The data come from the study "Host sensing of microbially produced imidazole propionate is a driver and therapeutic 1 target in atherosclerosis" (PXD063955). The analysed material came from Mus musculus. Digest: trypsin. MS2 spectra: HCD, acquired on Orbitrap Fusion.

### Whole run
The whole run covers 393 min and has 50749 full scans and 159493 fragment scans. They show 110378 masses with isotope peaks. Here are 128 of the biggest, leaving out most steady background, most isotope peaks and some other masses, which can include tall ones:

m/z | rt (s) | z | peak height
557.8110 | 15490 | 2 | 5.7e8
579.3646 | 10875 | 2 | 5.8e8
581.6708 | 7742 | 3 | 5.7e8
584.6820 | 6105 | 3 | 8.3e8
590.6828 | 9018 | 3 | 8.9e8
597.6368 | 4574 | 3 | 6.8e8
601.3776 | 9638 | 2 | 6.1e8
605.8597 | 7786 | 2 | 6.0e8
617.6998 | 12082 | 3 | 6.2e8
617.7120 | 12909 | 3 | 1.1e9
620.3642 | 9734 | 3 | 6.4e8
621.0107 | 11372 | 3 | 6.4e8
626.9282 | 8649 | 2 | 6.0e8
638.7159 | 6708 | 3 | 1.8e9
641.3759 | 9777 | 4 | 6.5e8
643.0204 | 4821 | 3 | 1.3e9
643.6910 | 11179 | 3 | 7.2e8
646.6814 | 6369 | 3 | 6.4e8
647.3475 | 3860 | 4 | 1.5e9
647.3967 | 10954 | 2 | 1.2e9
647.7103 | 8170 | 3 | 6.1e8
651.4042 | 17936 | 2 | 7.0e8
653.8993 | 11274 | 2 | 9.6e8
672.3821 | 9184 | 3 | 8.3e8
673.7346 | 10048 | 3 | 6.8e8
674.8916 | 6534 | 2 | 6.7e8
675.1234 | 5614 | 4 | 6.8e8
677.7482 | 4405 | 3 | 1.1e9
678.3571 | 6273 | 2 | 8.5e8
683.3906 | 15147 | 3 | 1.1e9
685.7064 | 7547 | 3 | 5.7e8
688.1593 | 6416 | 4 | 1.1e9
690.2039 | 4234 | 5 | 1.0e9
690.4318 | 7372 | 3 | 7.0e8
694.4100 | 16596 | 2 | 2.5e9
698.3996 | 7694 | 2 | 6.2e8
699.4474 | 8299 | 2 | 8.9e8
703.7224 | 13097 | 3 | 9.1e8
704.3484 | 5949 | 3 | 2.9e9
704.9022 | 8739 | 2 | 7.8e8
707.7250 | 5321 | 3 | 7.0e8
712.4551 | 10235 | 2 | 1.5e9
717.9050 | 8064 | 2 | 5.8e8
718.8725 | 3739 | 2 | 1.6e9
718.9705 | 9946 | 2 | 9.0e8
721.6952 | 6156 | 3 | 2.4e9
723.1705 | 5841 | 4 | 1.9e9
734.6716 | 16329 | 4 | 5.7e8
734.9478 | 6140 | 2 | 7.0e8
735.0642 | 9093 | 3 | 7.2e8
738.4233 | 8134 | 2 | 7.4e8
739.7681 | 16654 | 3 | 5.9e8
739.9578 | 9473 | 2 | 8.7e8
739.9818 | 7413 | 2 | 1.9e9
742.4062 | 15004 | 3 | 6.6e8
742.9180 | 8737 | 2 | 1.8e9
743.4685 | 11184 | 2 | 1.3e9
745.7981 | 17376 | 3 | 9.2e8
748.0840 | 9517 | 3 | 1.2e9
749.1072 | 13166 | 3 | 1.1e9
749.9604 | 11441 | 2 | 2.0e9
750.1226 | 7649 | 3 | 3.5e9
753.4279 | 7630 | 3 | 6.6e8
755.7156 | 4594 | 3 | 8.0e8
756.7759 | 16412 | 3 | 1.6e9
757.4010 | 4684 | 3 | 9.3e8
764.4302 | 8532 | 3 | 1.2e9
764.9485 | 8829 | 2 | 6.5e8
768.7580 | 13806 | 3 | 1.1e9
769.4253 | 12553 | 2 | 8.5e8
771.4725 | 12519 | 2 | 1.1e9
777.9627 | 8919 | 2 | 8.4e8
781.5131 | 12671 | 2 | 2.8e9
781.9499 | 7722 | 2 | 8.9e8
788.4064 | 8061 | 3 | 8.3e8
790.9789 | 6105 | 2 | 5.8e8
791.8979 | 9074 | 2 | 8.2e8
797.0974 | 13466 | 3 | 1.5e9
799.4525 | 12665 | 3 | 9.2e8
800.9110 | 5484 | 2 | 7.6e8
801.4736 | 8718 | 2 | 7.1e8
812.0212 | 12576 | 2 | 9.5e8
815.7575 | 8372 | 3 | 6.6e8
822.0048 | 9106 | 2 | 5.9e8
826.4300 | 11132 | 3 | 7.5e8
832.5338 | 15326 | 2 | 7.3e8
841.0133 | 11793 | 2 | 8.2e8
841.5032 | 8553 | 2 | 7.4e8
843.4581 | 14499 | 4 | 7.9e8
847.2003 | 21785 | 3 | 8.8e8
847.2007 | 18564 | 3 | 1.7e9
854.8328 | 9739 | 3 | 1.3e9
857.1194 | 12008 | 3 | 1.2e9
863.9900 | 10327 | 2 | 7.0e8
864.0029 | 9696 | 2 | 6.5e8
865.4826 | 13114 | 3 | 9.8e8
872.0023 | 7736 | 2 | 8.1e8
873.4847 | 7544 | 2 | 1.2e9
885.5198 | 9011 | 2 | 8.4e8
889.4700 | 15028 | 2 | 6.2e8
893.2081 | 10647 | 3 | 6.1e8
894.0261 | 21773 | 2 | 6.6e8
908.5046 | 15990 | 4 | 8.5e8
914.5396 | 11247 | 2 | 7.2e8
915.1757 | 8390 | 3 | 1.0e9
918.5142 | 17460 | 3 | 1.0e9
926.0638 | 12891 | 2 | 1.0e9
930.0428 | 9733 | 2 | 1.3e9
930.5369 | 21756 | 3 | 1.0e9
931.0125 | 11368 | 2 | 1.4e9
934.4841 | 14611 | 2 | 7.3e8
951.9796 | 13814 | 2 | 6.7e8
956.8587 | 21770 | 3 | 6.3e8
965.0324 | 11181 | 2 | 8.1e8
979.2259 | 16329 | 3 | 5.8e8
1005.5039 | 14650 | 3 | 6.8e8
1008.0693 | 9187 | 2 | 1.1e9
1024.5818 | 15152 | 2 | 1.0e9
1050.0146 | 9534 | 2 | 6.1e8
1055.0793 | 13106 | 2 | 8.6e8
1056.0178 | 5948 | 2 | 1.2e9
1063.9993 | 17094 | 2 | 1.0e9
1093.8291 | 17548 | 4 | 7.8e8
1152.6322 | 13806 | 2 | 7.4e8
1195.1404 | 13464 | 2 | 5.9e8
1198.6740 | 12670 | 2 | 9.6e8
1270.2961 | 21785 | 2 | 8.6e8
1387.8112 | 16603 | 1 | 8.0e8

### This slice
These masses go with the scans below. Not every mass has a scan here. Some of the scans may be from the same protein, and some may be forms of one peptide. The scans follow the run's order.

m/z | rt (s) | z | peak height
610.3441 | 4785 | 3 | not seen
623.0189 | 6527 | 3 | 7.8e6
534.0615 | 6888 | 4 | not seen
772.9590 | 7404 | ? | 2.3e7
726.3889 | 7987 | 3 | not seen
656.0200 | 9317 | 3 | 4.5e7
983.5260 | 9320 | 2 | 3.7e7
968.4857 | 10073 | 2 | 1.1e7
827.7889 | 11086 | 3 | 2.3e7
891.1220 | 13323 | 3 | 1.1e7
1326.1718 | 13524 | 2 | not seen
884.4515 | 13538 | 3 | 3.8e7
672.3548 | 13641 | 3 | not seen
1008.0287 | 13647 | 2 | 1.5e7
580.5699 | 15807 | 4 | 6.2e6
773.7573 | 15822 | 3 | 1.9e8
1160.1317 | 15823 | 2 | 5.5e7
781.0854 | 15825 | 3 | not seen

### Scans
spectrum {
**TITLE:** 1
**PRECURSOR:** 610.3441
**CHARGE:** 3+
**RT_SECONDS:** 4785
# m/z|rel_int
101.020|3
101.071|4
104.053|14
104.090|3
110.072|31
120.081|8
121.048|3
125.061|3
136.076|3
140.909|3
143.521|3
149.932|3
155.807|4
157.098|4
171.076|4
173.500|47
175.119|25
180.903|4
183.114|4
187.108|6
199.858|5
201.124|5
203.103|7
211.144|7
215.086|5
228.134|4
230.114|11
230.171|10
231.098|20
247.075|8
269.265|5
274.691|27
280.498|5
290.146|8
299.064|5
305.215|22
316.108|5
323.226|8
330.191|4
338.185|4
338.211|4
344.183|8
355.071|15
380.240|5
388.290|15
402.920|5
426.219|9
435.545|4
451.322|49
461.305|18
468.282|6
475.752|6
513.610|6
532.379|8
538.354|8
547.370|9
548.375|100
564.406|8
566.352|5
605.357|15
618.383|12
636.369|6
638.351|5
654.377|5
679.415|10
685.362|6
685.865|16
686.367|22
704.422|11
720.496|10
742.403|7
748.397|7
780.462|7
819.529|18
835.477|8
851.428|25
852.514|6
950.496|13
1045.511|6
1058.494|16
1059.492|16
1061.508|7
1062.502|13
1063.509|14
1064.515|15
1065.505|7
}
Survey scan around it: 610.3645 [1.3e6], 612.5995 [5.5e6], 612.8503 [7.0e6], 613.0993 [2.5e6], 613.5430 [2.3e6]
Assignment: VK[TMTpro]GDMDVTMPK[TMTpro] [0.99]
Source protein: AHNAK nucleoprotein (Ahnak, E9Q616)
Fragment ions: 104.05 [imm M], 274.69 [y2^2+], 305.22 [whole tag], 451.32 [y1], 475.75 [b6^2+], 532.38 [b2], 548.38 [y2], 605.36 [int K[TMTpro]GD], 679.42 [y3], 704.42 [b4], 780.46 [y4], 835.48 [b5], 950.50 [b6]

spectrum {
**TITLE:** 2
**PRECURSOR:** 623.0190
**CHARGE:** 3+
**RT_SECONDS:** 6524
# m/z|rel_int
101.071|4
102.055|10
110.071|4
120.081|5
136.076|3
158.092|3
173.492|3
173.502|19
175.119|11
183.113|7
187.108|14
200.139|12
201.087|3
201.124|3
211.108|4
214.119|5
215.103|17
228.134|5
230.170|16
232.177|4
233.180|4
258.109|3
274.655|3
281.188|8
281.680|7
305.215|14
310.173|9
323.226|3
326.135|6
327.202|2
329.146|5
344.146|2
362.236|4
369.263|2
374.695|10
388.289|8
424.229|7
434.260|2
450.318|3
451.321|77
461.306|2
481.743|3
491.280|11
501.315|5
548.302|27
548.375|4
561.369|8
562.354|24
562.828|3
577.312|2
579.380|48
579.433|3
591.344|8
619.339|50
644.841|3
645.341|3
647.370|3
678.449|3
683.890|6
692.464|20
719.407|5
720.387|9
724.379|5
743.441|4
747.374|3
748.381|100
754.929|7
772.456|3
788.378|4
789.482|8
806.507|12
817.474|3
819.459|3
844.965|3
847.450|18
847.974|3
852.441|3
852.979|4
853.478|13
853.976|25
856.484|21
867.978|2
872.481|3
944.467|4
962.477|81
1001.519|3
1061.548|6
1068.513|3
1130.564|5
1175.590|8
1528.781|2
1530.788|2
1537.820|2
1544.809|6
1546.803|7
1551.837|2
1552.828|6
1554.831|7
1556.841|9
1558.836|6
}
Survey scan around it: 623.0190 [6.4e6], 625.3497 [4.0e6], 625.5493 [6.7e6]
Assignment: [TMTpro]-GEGAEVDVNLQK[TMTpro] [0.99]
Source protein: AHNAK nucleoprotein (Ahnak, E9Q616)
Fragment ions: 101.07 [imm Q], 102.06 [imm E], 187.11 [int VD-28], 200.14 [int NL-28], 201.09 [int AE], 214.12 [int VN], 215.10 [int VD], 228.13 [int NL], 258.11 [int EGA], 281.68 [y2-17^2+], 305.22 [whole tag], 326.14 [int EVD-18], 327.20 [int VNL], 329.15 [int DVN], 344.15 [int EVD], 362.24 [b1], 451.32 [y1], 491.28 [b2], 548.30 [b3], 561.37 [y2-18], 562.35 [y2-17], 579.38 [y2], 591.34 [a4], 619.34 [b4], 692.46 [y3], 720.39 [a5], 748.38 [b5], 789.48 [y4-17], 806.51 [y4], 819.46 [a6], 847.45 [b6], 944.47 [b7-18], 962.48 [b7], 1061.55 [b8], 1175.59 [b9]

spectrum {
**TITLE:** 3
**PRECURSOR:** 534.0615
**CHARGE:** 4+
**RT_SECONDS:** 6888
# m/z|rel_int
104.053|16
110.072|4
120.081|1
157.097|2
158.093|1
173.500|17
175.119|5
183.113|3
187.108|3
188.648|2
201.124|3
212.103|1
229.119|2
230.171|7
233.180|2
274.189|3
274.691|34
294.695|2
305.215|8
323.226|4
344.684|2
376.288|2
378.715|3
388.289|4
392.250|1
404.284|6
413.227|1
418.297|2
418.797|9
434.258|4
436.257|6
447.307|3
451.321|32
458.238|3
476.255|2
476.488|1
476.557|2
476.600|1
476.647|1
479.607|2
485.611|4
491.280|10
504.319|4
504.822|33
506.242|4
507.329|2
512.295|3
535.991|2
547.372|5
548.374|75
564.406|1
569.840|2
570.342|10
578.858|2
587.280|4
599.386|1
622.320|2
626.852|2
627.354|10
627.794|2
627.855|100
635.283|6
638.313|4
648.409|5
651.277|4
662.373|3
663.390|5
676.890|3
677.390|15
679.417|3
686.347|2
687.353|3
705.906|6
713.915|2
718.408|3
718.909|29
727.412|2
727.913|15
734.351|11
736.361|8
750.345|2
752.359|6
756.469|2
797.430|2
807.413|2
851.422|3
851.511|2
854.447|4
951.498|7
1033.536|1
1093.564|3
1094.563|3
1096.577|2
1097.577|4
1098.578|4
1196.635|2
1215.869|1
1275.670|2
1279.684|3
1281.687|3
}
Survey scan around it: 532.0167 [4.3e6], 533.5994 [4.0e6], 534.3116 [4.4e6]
Against scan 1, the neutral mass is about 304.21 Da heavier. Recurring here: that scan's y1, y2, y2^2+ and y3. Moved by the same mass, divided by the ion's charge: that scan's b6^2+ to 627.86.
Assignment: [TMTpro]-VK[TMTpro]GDMDVTMPK[TMTpro] [0.99]
Source protein: AHNAK nucleoprotein (Ahnak, E9Q616)
Fragment ions: 104.05 [imm M], 183.11 [int VT-18], 201.12 [int VT], 274.69 [y2^2+], 305.22 [whole tag], 376.29 [a1], 404.28 [b1], 418.80 [b2^2+], 447.31 [b3^2+], 451.32 [y1], 504.82 [b4^2+], 548.37 [y2], 570.34 [b5^2+], 627.86 [b6^2+], 677.39 [b7^2+], 679.42 [y3], 718.91 [b8-18^2+], 727.91 [b8^2+]

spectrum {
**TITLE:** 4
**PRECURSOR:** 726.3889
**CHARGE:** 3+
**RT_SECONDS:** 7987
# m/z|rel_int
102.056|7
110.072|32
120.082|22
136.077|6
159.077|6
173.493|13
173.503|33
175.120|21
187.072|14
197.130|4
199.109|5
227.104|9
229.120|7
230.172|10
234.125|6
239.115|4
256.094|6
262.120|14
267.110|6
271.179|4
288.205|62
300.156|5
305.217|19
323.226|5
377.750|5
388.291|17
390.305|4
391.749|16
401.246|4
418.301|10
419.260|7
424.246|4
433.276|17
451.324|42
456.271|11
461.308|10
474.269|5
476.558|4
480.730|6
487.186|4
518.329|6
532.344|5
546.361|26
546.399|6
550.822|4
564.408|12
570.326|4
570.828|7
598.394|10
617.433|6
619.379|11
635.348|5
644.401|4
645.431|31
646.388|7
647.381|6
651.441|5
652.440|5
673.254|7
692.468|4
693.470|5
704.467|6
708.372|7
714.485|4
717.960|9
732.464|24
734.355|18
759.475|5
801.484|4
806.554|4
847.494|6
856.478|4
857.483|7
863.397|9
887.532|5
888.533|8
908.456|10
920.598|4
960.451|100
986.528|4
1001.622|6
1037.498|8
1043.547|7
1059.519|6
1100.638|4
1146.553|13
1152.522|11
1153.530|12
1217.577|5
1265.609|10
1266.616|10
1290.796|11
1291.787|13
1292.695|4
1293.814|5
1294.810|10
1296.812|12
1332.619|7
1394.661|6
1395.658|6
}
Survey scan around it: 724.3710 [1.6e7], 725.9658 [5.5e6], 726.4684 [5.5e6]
Assignment: LK[TMTpro]GEIDASVPEMEADLR [0.99]
Source protein: AHNAK nucleoprotein (Ahnak, E9Q616)
Fragment ions: 102.06 [imm E], 175.12 [y1], 271.18 [y2-17], 288.21 [y2], 300.16 [int GEI], 305.22 [whole tag], 474.27 [y4], 480.73 [y8^2+], 487.19 [int PEME], 546.40 [b2], 550.82 [b8-18^2+], 619.38 [int K[TMTpro]GE], 673.25 [int PEMEAD], 704.47 [a4], 732.46 [b4], 734.36 [y6], 863.40 [y7], 960.45 [y8], 1059.52 [y9], 1100.64 [b8-18], 1146.55 [y10], 1332.62 [y12]

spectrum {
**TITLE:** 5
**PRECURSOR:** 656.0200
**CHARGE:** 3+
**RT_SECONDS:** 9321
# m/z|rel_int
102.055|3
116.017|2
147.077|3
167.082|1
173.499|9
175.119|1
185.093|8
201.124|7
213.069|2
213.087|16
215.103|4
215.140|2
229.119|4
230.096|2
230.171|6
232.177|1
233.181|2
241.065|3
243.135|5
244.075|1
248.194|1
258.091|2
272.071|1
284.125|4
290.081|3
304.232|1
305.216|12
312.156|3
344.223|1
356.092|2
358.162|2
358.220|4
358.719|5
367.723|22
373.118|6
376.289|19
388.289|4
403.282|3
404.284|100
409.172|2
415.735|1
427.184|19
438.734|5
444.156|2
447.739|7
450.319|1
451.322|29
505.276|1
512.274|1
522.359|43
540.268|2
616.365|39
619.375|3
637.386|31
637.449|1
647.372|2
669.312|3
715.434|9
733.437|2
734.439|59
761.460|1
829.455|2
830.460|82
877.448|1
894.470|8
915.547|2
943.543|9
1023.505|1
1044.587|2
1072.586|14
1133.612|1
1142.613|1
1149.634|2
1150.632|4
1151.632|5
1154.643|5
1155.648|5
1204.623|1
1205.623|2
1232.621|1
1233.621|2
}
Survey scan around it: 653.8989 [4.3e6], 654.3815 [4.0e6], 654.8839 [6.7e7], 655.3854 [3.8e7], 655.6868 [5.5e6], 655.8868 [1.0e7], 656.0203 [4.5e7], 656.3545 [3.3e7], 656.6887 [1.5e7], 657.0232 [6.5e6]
Assignment: [TMTpro]-VPDVDLEC[Carbamidomethyl]PDAK[TMTpro] [0.99]
Source protein: AHNAK nucleoprotein (Ahnak, E9Q616)
Fragment ions: 102.06 [imm E], 185.09 [int PD-28], 201.12 [int DL-28], 213.09 [int PD], 215.10 [int DV], 215.14 [int LE-28], 229.12 [int DL], 230.10 [int C[Carbamidomethyl]P-28], 243.14 [int LE], 258.09 [int C[Carbamidomethyl]P], 272.07 [int EC[Carbamidomethyl]-18], 284.13 [int PDA], 290.08 [int EC[Carbamidomethyl]], 305.22 [whole tag], 312.16 [int PDV], 358.16 [int DLE], 358.72 [y4-18^2+], 367.72 [y4^2+], 373.12 [int C[Carbamidomethyl]PD], 376.29 [a1], 404.28 [b1], 427.18 [int PDVD], 438.73 [y5-18^2+], 444.16 [int C[Carbamidomethyl]PDA], 447.74 [y5^2+], 451.32 [y1], 522.36 [y2], 540.27 [int PDVDL], 616.37 [b3], 619.38 [y3-18], 637.39 [y3], 669.31 [int PDVDLE], 715.43 [b4], 734.44 [y4], 830.46 [b5], 877.45 [y5-17], 894.47 [y5], 915.55 [a6], 943.54 [b6], 1023.51 [y6], 1044.59 [a7], 1072.59 [b7], 1204.62 [a8], 1232.62 [b8], 1233.62 [y8-18]

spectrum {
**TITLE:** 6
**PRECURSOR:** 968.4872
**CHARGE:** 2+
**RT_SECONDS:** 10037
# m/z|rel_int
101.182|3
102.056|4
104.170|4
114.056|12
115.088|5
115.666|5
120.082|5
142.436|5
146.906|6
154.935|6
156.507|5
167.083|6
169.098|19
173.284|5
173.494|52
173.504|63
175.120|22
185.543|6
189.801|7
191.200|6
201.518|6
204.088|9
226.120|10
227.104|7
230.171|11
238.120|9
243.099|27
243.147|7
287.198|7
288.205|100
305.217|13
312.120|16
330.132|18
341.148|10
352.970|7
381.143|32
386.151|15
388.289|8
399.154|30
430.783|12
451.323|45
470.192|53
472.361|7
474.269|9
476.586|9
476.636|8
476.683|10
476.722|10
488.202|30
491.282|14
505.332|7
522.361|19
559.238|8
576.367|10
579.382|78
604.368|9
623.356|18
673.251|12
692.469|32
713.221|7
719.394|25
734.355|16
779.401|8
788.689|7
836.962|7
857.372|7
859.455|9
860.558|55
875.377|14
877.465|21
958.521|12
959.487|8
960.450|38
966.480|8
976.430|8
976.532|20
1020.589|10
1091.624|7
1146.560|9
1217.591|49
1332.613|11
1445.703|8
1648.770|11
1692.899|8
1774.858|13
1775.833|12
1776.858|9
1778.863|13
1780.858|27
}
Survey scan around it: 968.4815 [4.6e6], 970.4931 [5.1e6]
Relative to scan 4, this peptide measures about 241.19 Da lighter. Recurring here: that scan's y1, y2, y4, y6, y8, y10 and y12. Shifted by that mass: that scan's b4 to 491.28 (b2 here).
Assignment: [TMTpro]-GEIDASVPEMEADLR [0.99]
Source protein: AHNAK nucleoprotein (Ahnak, E9Q616)
Fragment ions: 102.06 [imm E], 175.12 [y1], 288.21 [y2], 305.22 [whole tag], 474.27 [y4], 491.28 [b2], 576.37 [a3], 604.37 [b3], 673.25 [int PEMEAD], 719.39 [b4], 734.36 [y6], 859.46 [b6-18], 877.47 [b6], 958.52 [b7-18], 959.49 [parent-18^2+], 960.45 [y8], 976.53 [b7], 1146.56 [y10], 1217.59 [y11], 1332.61 [y12], 1445.70 [y13], 1648.77 [b13]

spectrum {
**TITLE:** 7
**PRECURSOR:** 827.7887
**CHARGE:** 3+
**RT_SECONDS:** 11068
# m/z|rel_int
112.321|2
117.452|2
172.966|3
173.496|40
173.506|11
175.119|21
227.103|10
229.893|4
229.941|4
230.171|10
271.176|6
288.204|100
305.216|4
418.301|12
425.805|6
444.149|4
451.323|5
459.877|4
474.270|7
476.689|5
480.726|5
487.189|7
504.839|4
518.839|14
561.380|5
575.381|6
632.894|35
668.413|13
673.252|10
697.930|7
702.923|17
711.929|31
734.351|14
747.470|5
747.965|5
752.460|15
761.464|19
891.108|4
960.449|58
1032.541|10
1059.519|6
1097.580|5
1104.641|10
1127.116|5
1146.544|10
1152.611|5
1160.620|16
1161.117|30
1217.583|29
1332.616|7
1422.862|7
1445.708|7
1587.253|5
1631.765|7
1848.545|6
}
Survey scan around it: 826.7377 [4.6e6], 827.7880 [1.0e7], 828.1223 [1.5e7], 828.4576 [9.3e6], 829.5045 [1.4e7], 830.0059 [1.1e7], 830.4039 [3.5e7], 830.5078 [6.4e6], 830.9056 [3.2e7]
Compared with scan 4, the neutral mass is about 304.20 Da heavier. Shared peaks include scan 4's y2, y4, y6, y8, y8^2+, y9, y10 and y12.
Assignment: [TMTpro]-LK[TMTpro]GEIDASVPEMEADLR [0.99]
Source protein: AHNAK nucleoprotein (Ahnak, E9Q616)
Fragment ions: 175.12 [y1], 227.10 [int PE], 271.18 [y2-17], 288.20 [y2], 305.22 [whole tag], 418.30 [b1], 425.81 [b2^2+], 474.27 [y4], 480.73 [y8^2+], 487.19 [int PEME], 518.84 [b4^2+], 575.38 [b5^2+], 632.89 [b6^2+], 668.41 [b7^2+], 673.25 [int PEMEAD], 702.92 [b8-18^2+], 711.93 [b8^2+], 734.35 [y6], 752.46 [b9-18^2+], 761.46 [b9^2+], 960.45 [y8], 1032.54 [y16^2+], 1059.52 [y9], 1097.58 [b15^2+], 1146.54 [y10], 1217.58 [y11], 1332.62 [y12], 1422.86 [b8], 1445.71 [y13], 1631.77 [y15]

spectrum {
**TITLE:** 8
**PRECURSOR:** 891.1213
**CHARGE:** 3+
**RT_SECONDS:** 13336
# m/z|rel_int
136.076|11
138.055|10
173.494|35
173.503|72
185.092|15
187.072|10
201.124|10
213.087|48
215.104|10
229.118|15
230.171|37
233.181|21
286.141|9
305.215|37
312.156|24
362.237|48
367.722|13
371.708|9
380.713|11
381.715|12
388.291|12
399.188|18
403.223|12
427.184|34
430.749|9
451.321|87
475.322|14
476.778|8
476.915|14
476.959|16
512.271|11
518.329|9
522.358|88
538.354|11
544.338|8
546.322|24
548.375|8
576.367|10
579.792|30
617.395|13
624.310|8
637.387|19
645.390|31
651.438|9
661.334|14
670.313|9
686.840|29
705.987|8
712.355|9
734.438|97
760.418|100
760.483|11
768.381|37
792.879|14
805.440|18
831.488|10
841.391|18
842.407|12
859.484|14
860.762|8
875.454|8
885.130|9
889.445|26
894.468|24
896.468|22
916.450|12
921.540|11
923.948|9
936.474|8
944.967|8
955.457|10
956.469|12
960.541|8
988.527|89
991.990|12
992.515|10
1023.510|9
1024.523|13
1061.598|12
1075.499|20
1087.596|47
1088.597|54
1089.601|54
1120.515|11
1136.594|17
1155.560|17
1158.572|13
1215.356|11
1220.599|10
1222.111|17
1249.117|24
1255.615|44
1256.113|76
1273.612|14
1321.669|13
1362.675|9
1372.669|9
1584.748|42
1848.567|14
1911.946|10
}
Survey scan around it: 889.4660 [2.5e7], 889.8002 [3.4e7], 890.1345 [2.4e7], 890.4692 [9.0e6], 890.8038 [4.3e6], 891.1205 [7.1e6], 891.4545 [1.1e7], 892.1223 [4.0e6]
Against scan 5, this peptide measures about 705.30 Da heavier. Shared peaks include that scan's y1, y2, y3, y4, y4^2+, y5 and y6.
Assignment: [TMTpro]-GPSVDVEVPDVDLEC[Carbamidomethyl]PDAK[TMTpro] + a sodium ion in place of a proton (+21.982 Da) (site open) [0.90]
Source protein: AHNAK nucleoprotein (Ahnak, E9Q616)
Fragment ions: 185.09 [int PS], 187.07 [int DA], 201.12 [int VE-28], 213.09 [int PD], 215.10 [int VD], 229.12 [int VE], 305.22 [whole tag], 312.16 [int VPD], 362.24 [b1], 367.72 [y4^2+], 399.19 [int PSVD], 451.32 [y1], 518.33 [a3], 522.36 [y2], 546.32 [b3], 617.40 [a4], 637.39 [y3], 645.39 [b4], 686.84 [y9^2+], 734.44 [y4], 760.42 [b5], 792.88 [y11^2+], 831.49 [a6], 842.41 [y12^2+], 859.48 [b6], 894.47 [y5], 956.47 [y14^2+], 988.53 [b7], 1023.51 [y6], 1087.60 [b8], 1088.60 [b8 iso1], 1089.60 [b8 iso2], 1136.59 [y7], 1155.56 [y18^2+], 1273.61 [y8], 1372.67 [y9], 1584.75 [y11], 1911.95 [y14]

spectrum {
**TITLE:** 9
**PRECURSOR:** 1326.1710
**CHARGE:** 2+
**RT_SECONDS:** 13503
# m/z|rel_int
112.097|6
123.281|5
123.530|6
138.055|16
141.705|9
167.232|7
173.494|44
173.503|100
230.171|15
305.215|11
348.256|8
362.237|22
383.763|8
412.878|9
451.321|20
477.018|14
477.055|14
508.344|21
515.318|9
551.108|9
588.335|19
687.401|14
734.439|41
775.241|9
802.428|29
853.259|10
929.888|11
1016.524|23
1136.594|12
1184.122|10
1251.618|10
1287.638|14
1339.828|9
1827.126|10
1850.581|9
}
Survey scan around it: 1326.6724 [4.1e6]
Assignment: [TMTpro]-GPEVDVDVGDIDIEC[Carbamidomethyl]PEGK[TMTpro] [0.99]
Source protein: AHNAK nucleoprotein (Ahnak, E9Q616)
Fragment ions: 305.22 [whole tag], 362.24 [b1], 451.32 [y1], 508.34 [y2], 588.34 [b3], 687.40 [b4], 734.44 [y4], 802.43 [b5], 1016.52 [b7], 1136.59 [y7], 1251.62 [y8], 1287.64 [b10]

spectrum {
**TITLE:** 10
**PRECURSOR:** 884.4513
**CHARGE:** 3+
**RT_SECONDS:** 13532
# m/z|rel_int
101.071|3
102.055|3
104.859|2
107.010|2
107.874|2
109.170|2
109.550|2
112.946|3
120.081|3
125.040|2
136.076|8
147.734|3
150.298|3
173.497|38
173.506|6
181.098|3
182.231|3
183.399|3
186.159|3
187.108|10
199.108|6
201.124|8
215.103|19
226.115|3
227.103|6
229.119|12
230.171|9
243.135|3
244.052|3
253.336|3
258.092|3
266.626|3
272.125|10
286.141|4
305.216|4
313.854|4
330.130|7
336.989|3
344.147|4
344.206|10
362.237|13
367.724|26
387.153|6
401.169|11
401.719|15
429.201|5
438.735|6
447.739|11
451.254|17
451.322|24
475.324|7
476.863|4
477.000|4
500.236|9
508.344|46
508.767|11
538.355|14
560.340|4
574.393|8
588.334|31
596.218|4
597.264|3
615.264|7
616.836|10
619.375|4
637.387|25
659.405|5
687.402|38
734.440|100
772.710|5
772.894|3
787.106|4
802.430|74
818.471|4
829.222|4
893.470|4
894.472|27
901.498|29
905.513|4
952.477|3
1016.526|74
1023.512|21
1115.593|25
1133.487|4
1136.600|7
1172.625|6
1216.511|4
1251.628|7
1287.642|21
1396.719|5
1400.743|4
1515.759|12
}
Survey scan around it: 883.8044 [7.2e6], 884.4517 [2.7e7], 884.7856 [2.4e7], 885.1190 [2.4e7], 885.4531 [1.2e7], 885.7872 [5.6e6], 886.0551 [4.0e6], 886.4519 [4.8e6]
The same neutral mass as scan 9, in a different charge state and at about the same time. The peaks in common include scan 9's b5, b7, b10, y1, y2, y4, y7 and y8.
Assignment: [TMTpro]-GPEVDVDVGDIDIEC[Carbamidomethyl]PEGK[TMTpro] [0.99]
Source protein: AHNAK nucleoprotein (Ahnak, E9Q616)
Fragment ions: 102.06 [imm E], 187.11 [int VD-28], 199.11 [int PE-28], 201.12 [int EV-28], 215.10 [int VD], 227.10 [int PE], 229.12 [int EV], 243.14 [int IE], 258.09 [int C[Carbamidomethyl]P], 272.13 [int DVG], 286.14 [int GDI], 305.22 [whole tag], 330.13 [int DVD], 344.15 [int EVD], 362.24 [b1], 367.72 [y4^2+], 387.15 [int DVGD], 401.17 [int GDID], 429.20 [int VDVD], 438.74 [y5-18^2+], 447.74 [y5^2+], 451.32 [y1], 508.34 [y2], 560.34 [a3], 588.33 [b3], 619.38 [y3-18], 637.39 [y3], 659.41 [a4], 687.40 [b4], 734.44 [y4], 802.43 [b5], 894.47 [y5], 901.50 [b6], 1016.53 [b7], 1023.51 [y6], 1115.59 [b8], 1136.60 [y7], 1172.63 [b9], 1251.63 [y8], 1287.64 [b10], 1515.76 [b12]

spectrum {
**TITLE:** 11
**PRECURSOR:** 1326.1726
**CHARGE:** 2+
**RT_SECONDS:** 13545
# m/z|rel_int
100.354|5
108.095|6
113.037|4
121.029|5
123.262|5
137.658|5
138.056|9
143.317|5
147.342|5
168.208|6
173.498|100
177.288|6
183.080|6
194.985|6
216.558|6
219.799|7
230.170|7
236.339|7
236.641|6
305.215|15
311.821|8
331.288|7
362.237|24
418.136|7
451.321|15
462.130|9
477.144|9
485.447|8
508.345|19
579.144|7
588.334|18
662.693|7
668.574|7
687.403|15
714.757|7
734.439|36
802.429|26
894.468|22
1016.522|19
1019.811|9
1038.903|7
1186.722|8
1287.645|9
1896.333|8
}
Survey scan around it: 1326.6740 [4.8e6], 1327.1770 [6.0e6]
The same neutral mass as scan 10, at another charge and at about the same time. Recurring here: scan 10's b4, b5, b7, b10, y1, y2, y4 and y5.
Assignment: [TMTpro]-GPEVDVDVGDIDIEC[Carbamidomethyl]PEGK[TMTpro] [0.99]
Source protein: AHNAK nucleoprotein (Ahnak, E9Q616)
Fragment ions: 305.22 [whole tag], 362.24 [b1], 451.32 [y1], 508.35 [y2], 588.33 [b3], 687.40 [b4], 734.44 [y4], 802.43 [b5], 894.47 [y5], 1016.52 [b7], 1287.65 [b10]

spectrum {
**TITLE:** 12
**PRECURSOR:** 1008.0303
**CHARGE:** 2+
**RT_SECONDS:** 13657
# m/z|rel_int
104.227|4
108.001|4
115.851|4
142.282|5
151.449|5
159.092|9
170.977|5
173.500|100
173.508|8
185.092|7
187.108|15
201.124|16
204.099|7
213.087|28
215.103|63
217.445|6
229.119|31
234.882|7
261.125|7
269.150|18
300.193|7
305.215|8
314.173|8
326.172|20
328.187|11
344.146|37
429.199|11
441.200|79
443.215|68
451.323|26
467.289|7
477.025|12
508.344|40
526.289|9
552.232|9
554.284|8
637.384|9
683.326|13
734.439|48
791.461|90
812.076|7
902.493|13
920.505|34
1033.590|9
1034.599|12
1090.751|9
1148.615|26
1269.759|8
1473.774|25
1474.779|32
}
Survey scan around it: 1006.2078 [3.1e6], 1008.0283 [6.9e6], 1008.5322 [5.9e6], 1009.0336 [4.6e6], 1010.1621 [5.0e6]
Assignment: VDIDVPDLDIEGPEGK[TMTpro] [0.99]
Source protein: AHNAK nucleoprotein (Ahnak, E9Q616)
Fragment ions: 185.09 [int PD-28], 187.11 [a2], 201.12 [int DI-28], 213.09 [int PD], 215.10 [b2], 229.12 [int DI], 300.19 [a3], 305.22 [whole tag], 326.17 [int PDL], 328.19 [b3], 344.15 [int DID], 441.20 [int PDLD], 443.22 [b4], 451.32 [y1], 508.34 [y2], 554.28 [int PDLDI], 637.38 [y3], 683.33 [int PDLDIE], 734.44 [y4], 791.46 [y5], 902.49 [y6-18], 920.51 [y6], 1033.59 [y7], 1148.62 [y8], 1473.77 [y11], 1474.78 [y11 iso1]

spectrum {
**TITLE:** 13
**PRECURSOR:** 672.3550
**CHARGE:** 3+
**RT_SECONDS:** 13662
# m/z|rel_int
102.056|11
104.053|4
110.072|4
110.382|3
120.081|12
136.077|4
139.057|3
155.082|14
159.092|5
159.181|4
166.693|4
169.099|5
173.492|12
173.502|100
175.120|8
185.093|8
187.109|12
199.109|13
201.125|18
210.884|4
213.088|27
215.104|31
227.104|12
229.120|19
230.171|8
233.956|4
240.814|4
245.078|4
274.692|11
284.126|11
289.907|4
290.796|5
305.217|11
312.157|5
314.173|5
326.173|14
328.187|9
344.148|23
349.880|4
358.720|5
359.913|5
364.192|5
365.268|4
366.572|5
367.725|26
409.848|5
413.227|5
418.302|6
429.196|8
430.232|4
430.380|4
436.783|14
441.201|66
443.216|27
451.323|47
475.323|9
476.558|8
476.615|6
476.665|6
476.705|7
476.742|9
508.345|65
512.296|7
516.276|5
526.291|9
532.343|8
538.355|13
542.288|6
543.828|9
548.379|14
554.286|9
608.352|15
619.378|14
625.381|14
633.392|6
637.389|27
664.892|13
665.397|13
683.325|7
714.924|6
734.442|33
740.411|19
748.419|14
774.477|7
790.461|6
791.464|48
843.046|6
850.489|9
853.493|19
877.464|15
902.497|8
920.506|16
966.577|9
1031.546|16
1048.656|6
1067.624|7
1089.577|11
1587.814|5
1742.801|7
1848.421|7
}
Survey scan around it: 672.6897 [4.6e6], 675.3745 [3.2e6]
Same neutral mass as scan 12, at another charge and at about the same time. Shared peaks include scan 12's b3, b4, y1, y2, y3, y4, y5 and y6.
Assignment: VDIDVPDLDIEGPEGK[TMTpro] [0.99]
Source protein: AHNAK nucleoprotein (Ahnak, E9Q616)
Fragment ions: 102.06 [imm E], 187.11 [a2], 215.10 [b2], 284.13 [int EGP], 305.22 [whole tag], 312.16 [int DVP], 326.17 [int PDL], 328.19 [b3], 344.15 [int DID], 358.72 [y4-18^2+], 367.73 [y4^2+], 441.20 [int PDLD], 443.22 [b4], 451.32 [y1], 508.35 [y2], 542.29 [b5], 554.29 [int PDLDI], 619.38 [y3-18], 637.39 [y3], 683.33 [int PDLDIE], 734.44 [y4], 791.46 [y5], 902.50 [y6-18], 920.51 [y6]

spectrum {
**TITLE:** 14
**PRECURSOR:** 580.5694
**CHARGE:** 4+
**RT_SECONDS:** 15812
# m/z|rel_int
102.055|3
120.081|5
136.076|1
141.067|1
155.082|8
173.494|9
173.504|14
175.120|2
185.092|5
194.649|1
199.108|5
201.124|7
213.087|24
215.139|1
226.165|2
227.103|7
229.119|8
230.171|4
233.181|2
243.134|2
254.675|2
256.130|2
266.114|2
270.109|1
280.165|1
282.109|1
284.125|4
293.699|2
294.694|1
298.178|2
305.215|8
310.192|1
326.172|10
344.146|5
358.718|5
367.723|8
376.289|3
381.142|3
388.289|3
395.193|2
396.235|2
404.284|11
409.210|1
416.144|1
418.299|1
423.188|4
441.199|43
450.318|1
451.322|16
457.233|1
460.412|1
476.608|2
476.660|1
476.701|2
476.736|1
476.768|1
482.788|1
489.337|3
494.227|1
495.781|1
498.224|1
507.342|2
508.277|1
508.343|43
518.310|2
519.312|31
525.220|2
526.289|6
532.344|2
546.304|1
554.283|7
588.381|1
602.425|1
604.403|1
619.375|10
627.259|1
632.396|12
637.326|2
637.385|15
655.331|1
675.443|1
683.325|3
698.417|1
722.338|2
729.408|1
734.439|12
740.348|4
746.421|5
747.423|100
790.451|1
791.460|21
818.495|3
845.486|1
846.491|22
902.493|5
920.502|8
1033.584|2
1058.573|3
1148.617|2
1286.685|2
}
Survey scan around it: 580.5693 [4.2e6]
Against scan 12, the neutral mass is about 304.20 Da heavier. The peaks in common include that scan's y1, y2, y3, y4, y5, y6, y7 and y8. Moved by the same mass: that scan's b2 to 519.31, b3 to 632.40, b4 to 747.42.
Assignment: [TMTpro]-VDIDVPDLDIEGPEGK[TMTpro] [0.99]
Source protein: AHNAK nucleoprotein (Ahnak, E9Q616)
Fragment ions: 102.06 [imm E], 155.08 [int GP], 185.09 [int PD-28], 199.11 [int PE-28], 201.12 [int DI-28], 213.09 [int PD], 215.14 [int IE-28], 226.17 [y1^2+], 227.10 [int PE], 229.12 [int DI], 243.13 [int IE], 254.68 [y2^2+], 266.11 [int EGP-18], 284.13 [int EGP], 305.22 [whole tag], 310.19 [y3-18^2+], 326.17 [int PDL], 344.15 [int DID], 358.72 [y4-18^2+], 367.72 [y4^2+], 376.29 [a1], 396.24 [y5^2+], 404.28 [b1], 441.20 [int PDLD], 451.32 [y1], 457.23 [int DLDI], 508.34 [y2], 519.31 [b2], 554.28 [int PDLDI], 604.40 [a3], 619.38 [y3-18], 632.40 [b3], 637.39 [y3], 683.33 [int PDLDIE], 729.41 [b4-18], 734.44 [y4], 747.42 [b4], 791.46 [y5], 818.50 [a5], 846.49 [b5], 902.49 [y6-18], 920.50 [y6], 1033.58 [y7], 1058.57 [b7], 1148.62 [y8], 1286.69 [b9]

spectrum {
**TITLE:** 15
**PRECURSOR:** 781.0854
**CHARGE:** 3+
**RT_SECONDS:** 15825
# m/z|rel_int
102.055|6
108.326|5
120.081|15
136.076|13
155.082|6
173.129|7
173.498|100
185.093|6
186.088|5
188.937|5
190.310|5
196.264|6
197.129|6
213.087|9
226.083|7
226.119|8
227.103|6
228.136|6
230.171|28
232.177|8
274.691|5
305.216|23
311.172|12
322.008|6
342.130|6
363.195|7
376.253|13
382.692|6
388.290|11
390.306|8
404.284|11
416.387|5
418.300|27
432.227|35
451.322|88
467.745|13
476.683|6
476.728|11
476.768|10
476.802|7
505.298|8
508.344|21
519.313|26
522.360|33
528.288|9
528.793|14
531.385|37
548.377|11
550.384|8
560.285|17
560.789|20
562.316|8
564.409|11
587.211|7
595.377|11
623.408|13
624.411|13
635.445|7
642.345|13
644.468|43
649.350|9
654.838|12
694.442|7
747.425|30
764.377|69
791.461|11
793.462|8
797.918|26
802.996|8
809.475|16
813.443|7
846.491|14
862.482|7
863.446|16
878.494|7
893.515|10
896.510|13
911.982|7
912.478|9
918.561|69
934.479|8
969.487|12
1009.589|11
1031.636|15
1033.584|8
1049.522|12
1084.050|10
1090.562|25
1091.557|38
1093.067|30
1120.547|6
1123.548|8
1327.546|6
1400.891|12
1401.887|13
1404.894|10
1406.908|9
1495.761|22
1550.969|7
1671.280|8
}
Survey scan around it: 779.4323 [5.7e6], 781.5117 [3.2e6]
Compared with scan 14, the neutral mass is about 21.99 Da heavier. Shared peaks include scan 14's b1, b2, b4, b5, y1, y2, y5 and y7.
Assignment: [TMTpro]-VDIDVPDLDIEGPEGK[TMTpro] plus a sodium ion in place of a proton (+21.982 Da), site not determined [0.90]
Source protein: AHNAK nucleoprotein (Ahnak, E9Q616)
Fragment ions: 102.06 [imm E], 305.22 [whole tag], 404.28 [b1], 451.32 [y1], 508.34 [y2], 519.31 [b2], 642.35 [y9^2+], 747.43 [b4], 791.46 [y5], 797.92 [y12^2+], 846.49 [b5], 911.98 [y14^2+], 912.48 [y14^2+ iso1], 969.49 [y15^2+], 1033.58 [y7], 1495.76 [y11]

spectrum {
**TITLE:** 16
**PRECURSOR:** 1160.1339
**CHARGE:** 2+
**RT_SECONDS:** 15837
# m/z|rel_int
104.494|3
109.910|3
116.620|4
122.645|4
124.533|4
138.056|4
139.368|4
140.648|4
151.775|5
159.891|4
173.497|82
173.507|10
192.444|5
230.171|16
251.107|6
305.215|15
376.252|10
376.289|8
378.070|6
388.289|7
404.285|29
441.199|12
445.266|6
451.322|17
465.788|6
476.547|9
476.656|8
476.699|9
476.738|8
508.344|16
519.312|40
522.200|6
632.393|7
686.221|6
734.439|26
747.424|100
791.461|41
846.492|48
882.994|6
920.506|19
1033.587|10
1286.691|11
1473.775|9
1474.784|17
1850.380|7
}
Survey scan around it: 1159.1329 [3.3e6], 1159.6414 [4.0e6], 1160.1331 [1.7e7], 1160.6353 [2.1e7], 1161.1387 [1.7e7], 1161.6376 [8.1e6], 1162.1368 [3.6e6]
Same neutral mass as scan 14, in a different charge state and at about the same time. The peaks in common include that scan's b5, b9, y1, y2, y4, y5, y6 and y7.
Assignment: [TMTpro]-VDIDVPDLDIEGPEGK[TMTpro] [0.99]
Source protein: AHNAK nucleoprotein (Ahnak, E9Q616)
Fragment ions: 305.22 [whole tag], 376.29 [a1], 404.29 [b1], 441.20 [int PDLD], 451.32 [y1], 508.34 [y2], 519.31 [b2], 632.39 [b3], 734.44 [y4], 747.42 [b4], 791.46 [y5], 846.49 [b5], 920.51 [y6], 1033.59 [y7], 1286.69 [b9], 1473.78 [y11]

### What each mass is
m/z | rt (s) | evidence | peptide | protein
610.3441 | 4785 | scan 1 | VK[TMTpro]GDMDVTMPK[TMTpro] | Ahnak
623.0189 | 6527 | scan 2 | [TMTpro]-GEGAEVDVNLQK[TMTpro] | Ahnak
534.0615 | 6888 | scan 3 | [TMTpro]-VK[TMTpro]GDMDVTMPK[TMTpro] | Ahnak
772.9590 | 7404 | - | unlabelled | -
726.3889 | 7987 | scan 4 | LK[TMTpro]GEIDASVPEMEADLR | Ahnak
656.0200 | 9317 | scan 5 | [TMTpro]-VPDVDLEC[Carbamidomethyl]PDAK[TMTpro] | Ahnak
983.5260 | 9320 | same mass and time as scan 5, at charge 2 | [TMTpro]-VPDVDLEC[Carbamidomethyl]PDAK[TMTpro] | Ahnak
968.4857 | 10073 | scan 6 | [TMTpro]-GEIDASVPEMEADLR | Ahnak
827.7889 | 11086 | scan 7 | [TMTpro]-LK[TMTpro]GEIDASVPEMEADLR | Ahnak
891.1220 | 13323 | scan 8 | [TMTpro]-GPSVDVEVPDVDLEC[Carbamidomethyl]PDAK[TMTpro] + a sodium ion in place of a proton (+21.982 Da) (site open) | Ahnak
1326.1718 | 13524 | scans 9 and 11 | [TMTpro]-GPEVDVDVGDIDIEC[Carbamidomethyl]PEGK[TMTpro] | Ahnak
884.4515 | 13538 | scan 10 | [TMTpro]-GPEVDVDVGDIDIEC[Carbamidomethyl]PEGK[TMTpro] | Ahnak
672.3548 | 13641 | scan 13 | VDIDVPDLDIEGPEGK[TMTpro] | Ahnak
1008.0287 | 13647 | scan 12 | VDIDVPDLDIEGPEGK[TMTpro] | Ahnak
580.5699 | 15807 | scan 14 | [TMTpro]-VDIDVPDLDIEGPEGK[TMTpro] | Ahnak
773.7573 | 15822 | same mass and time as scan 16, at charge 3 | [TMTpro]-VDIDVPDLDIEGPEGK[TMTpro] | Ahnak
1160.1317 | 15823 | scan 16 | [TMTpro]-VDIDVPDLDIEGPEGK[TMTpro] | Ahnak
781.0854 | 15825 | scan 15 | [TMTpro]-VDIDVPDLDIEGPEGK[TMTpro], carrying a sodium ion in place of a proton (+21.982 Da) at an undetermined site | Ahnak

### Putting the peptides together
- Scans 1, 2, 3, 4, 5, 6, 7, 8, 9, 10, 11, 12, 13, 14, 15 and 16: 8 peptides of AHNAK nucleoprotein (Ahnak, E9Q616). These scans cover residues 1644-1655, 1729-1747, 1779-1789, 1860-1875, 1907-1923, 1938-1949 and 1998-2016 of its 5656 residues.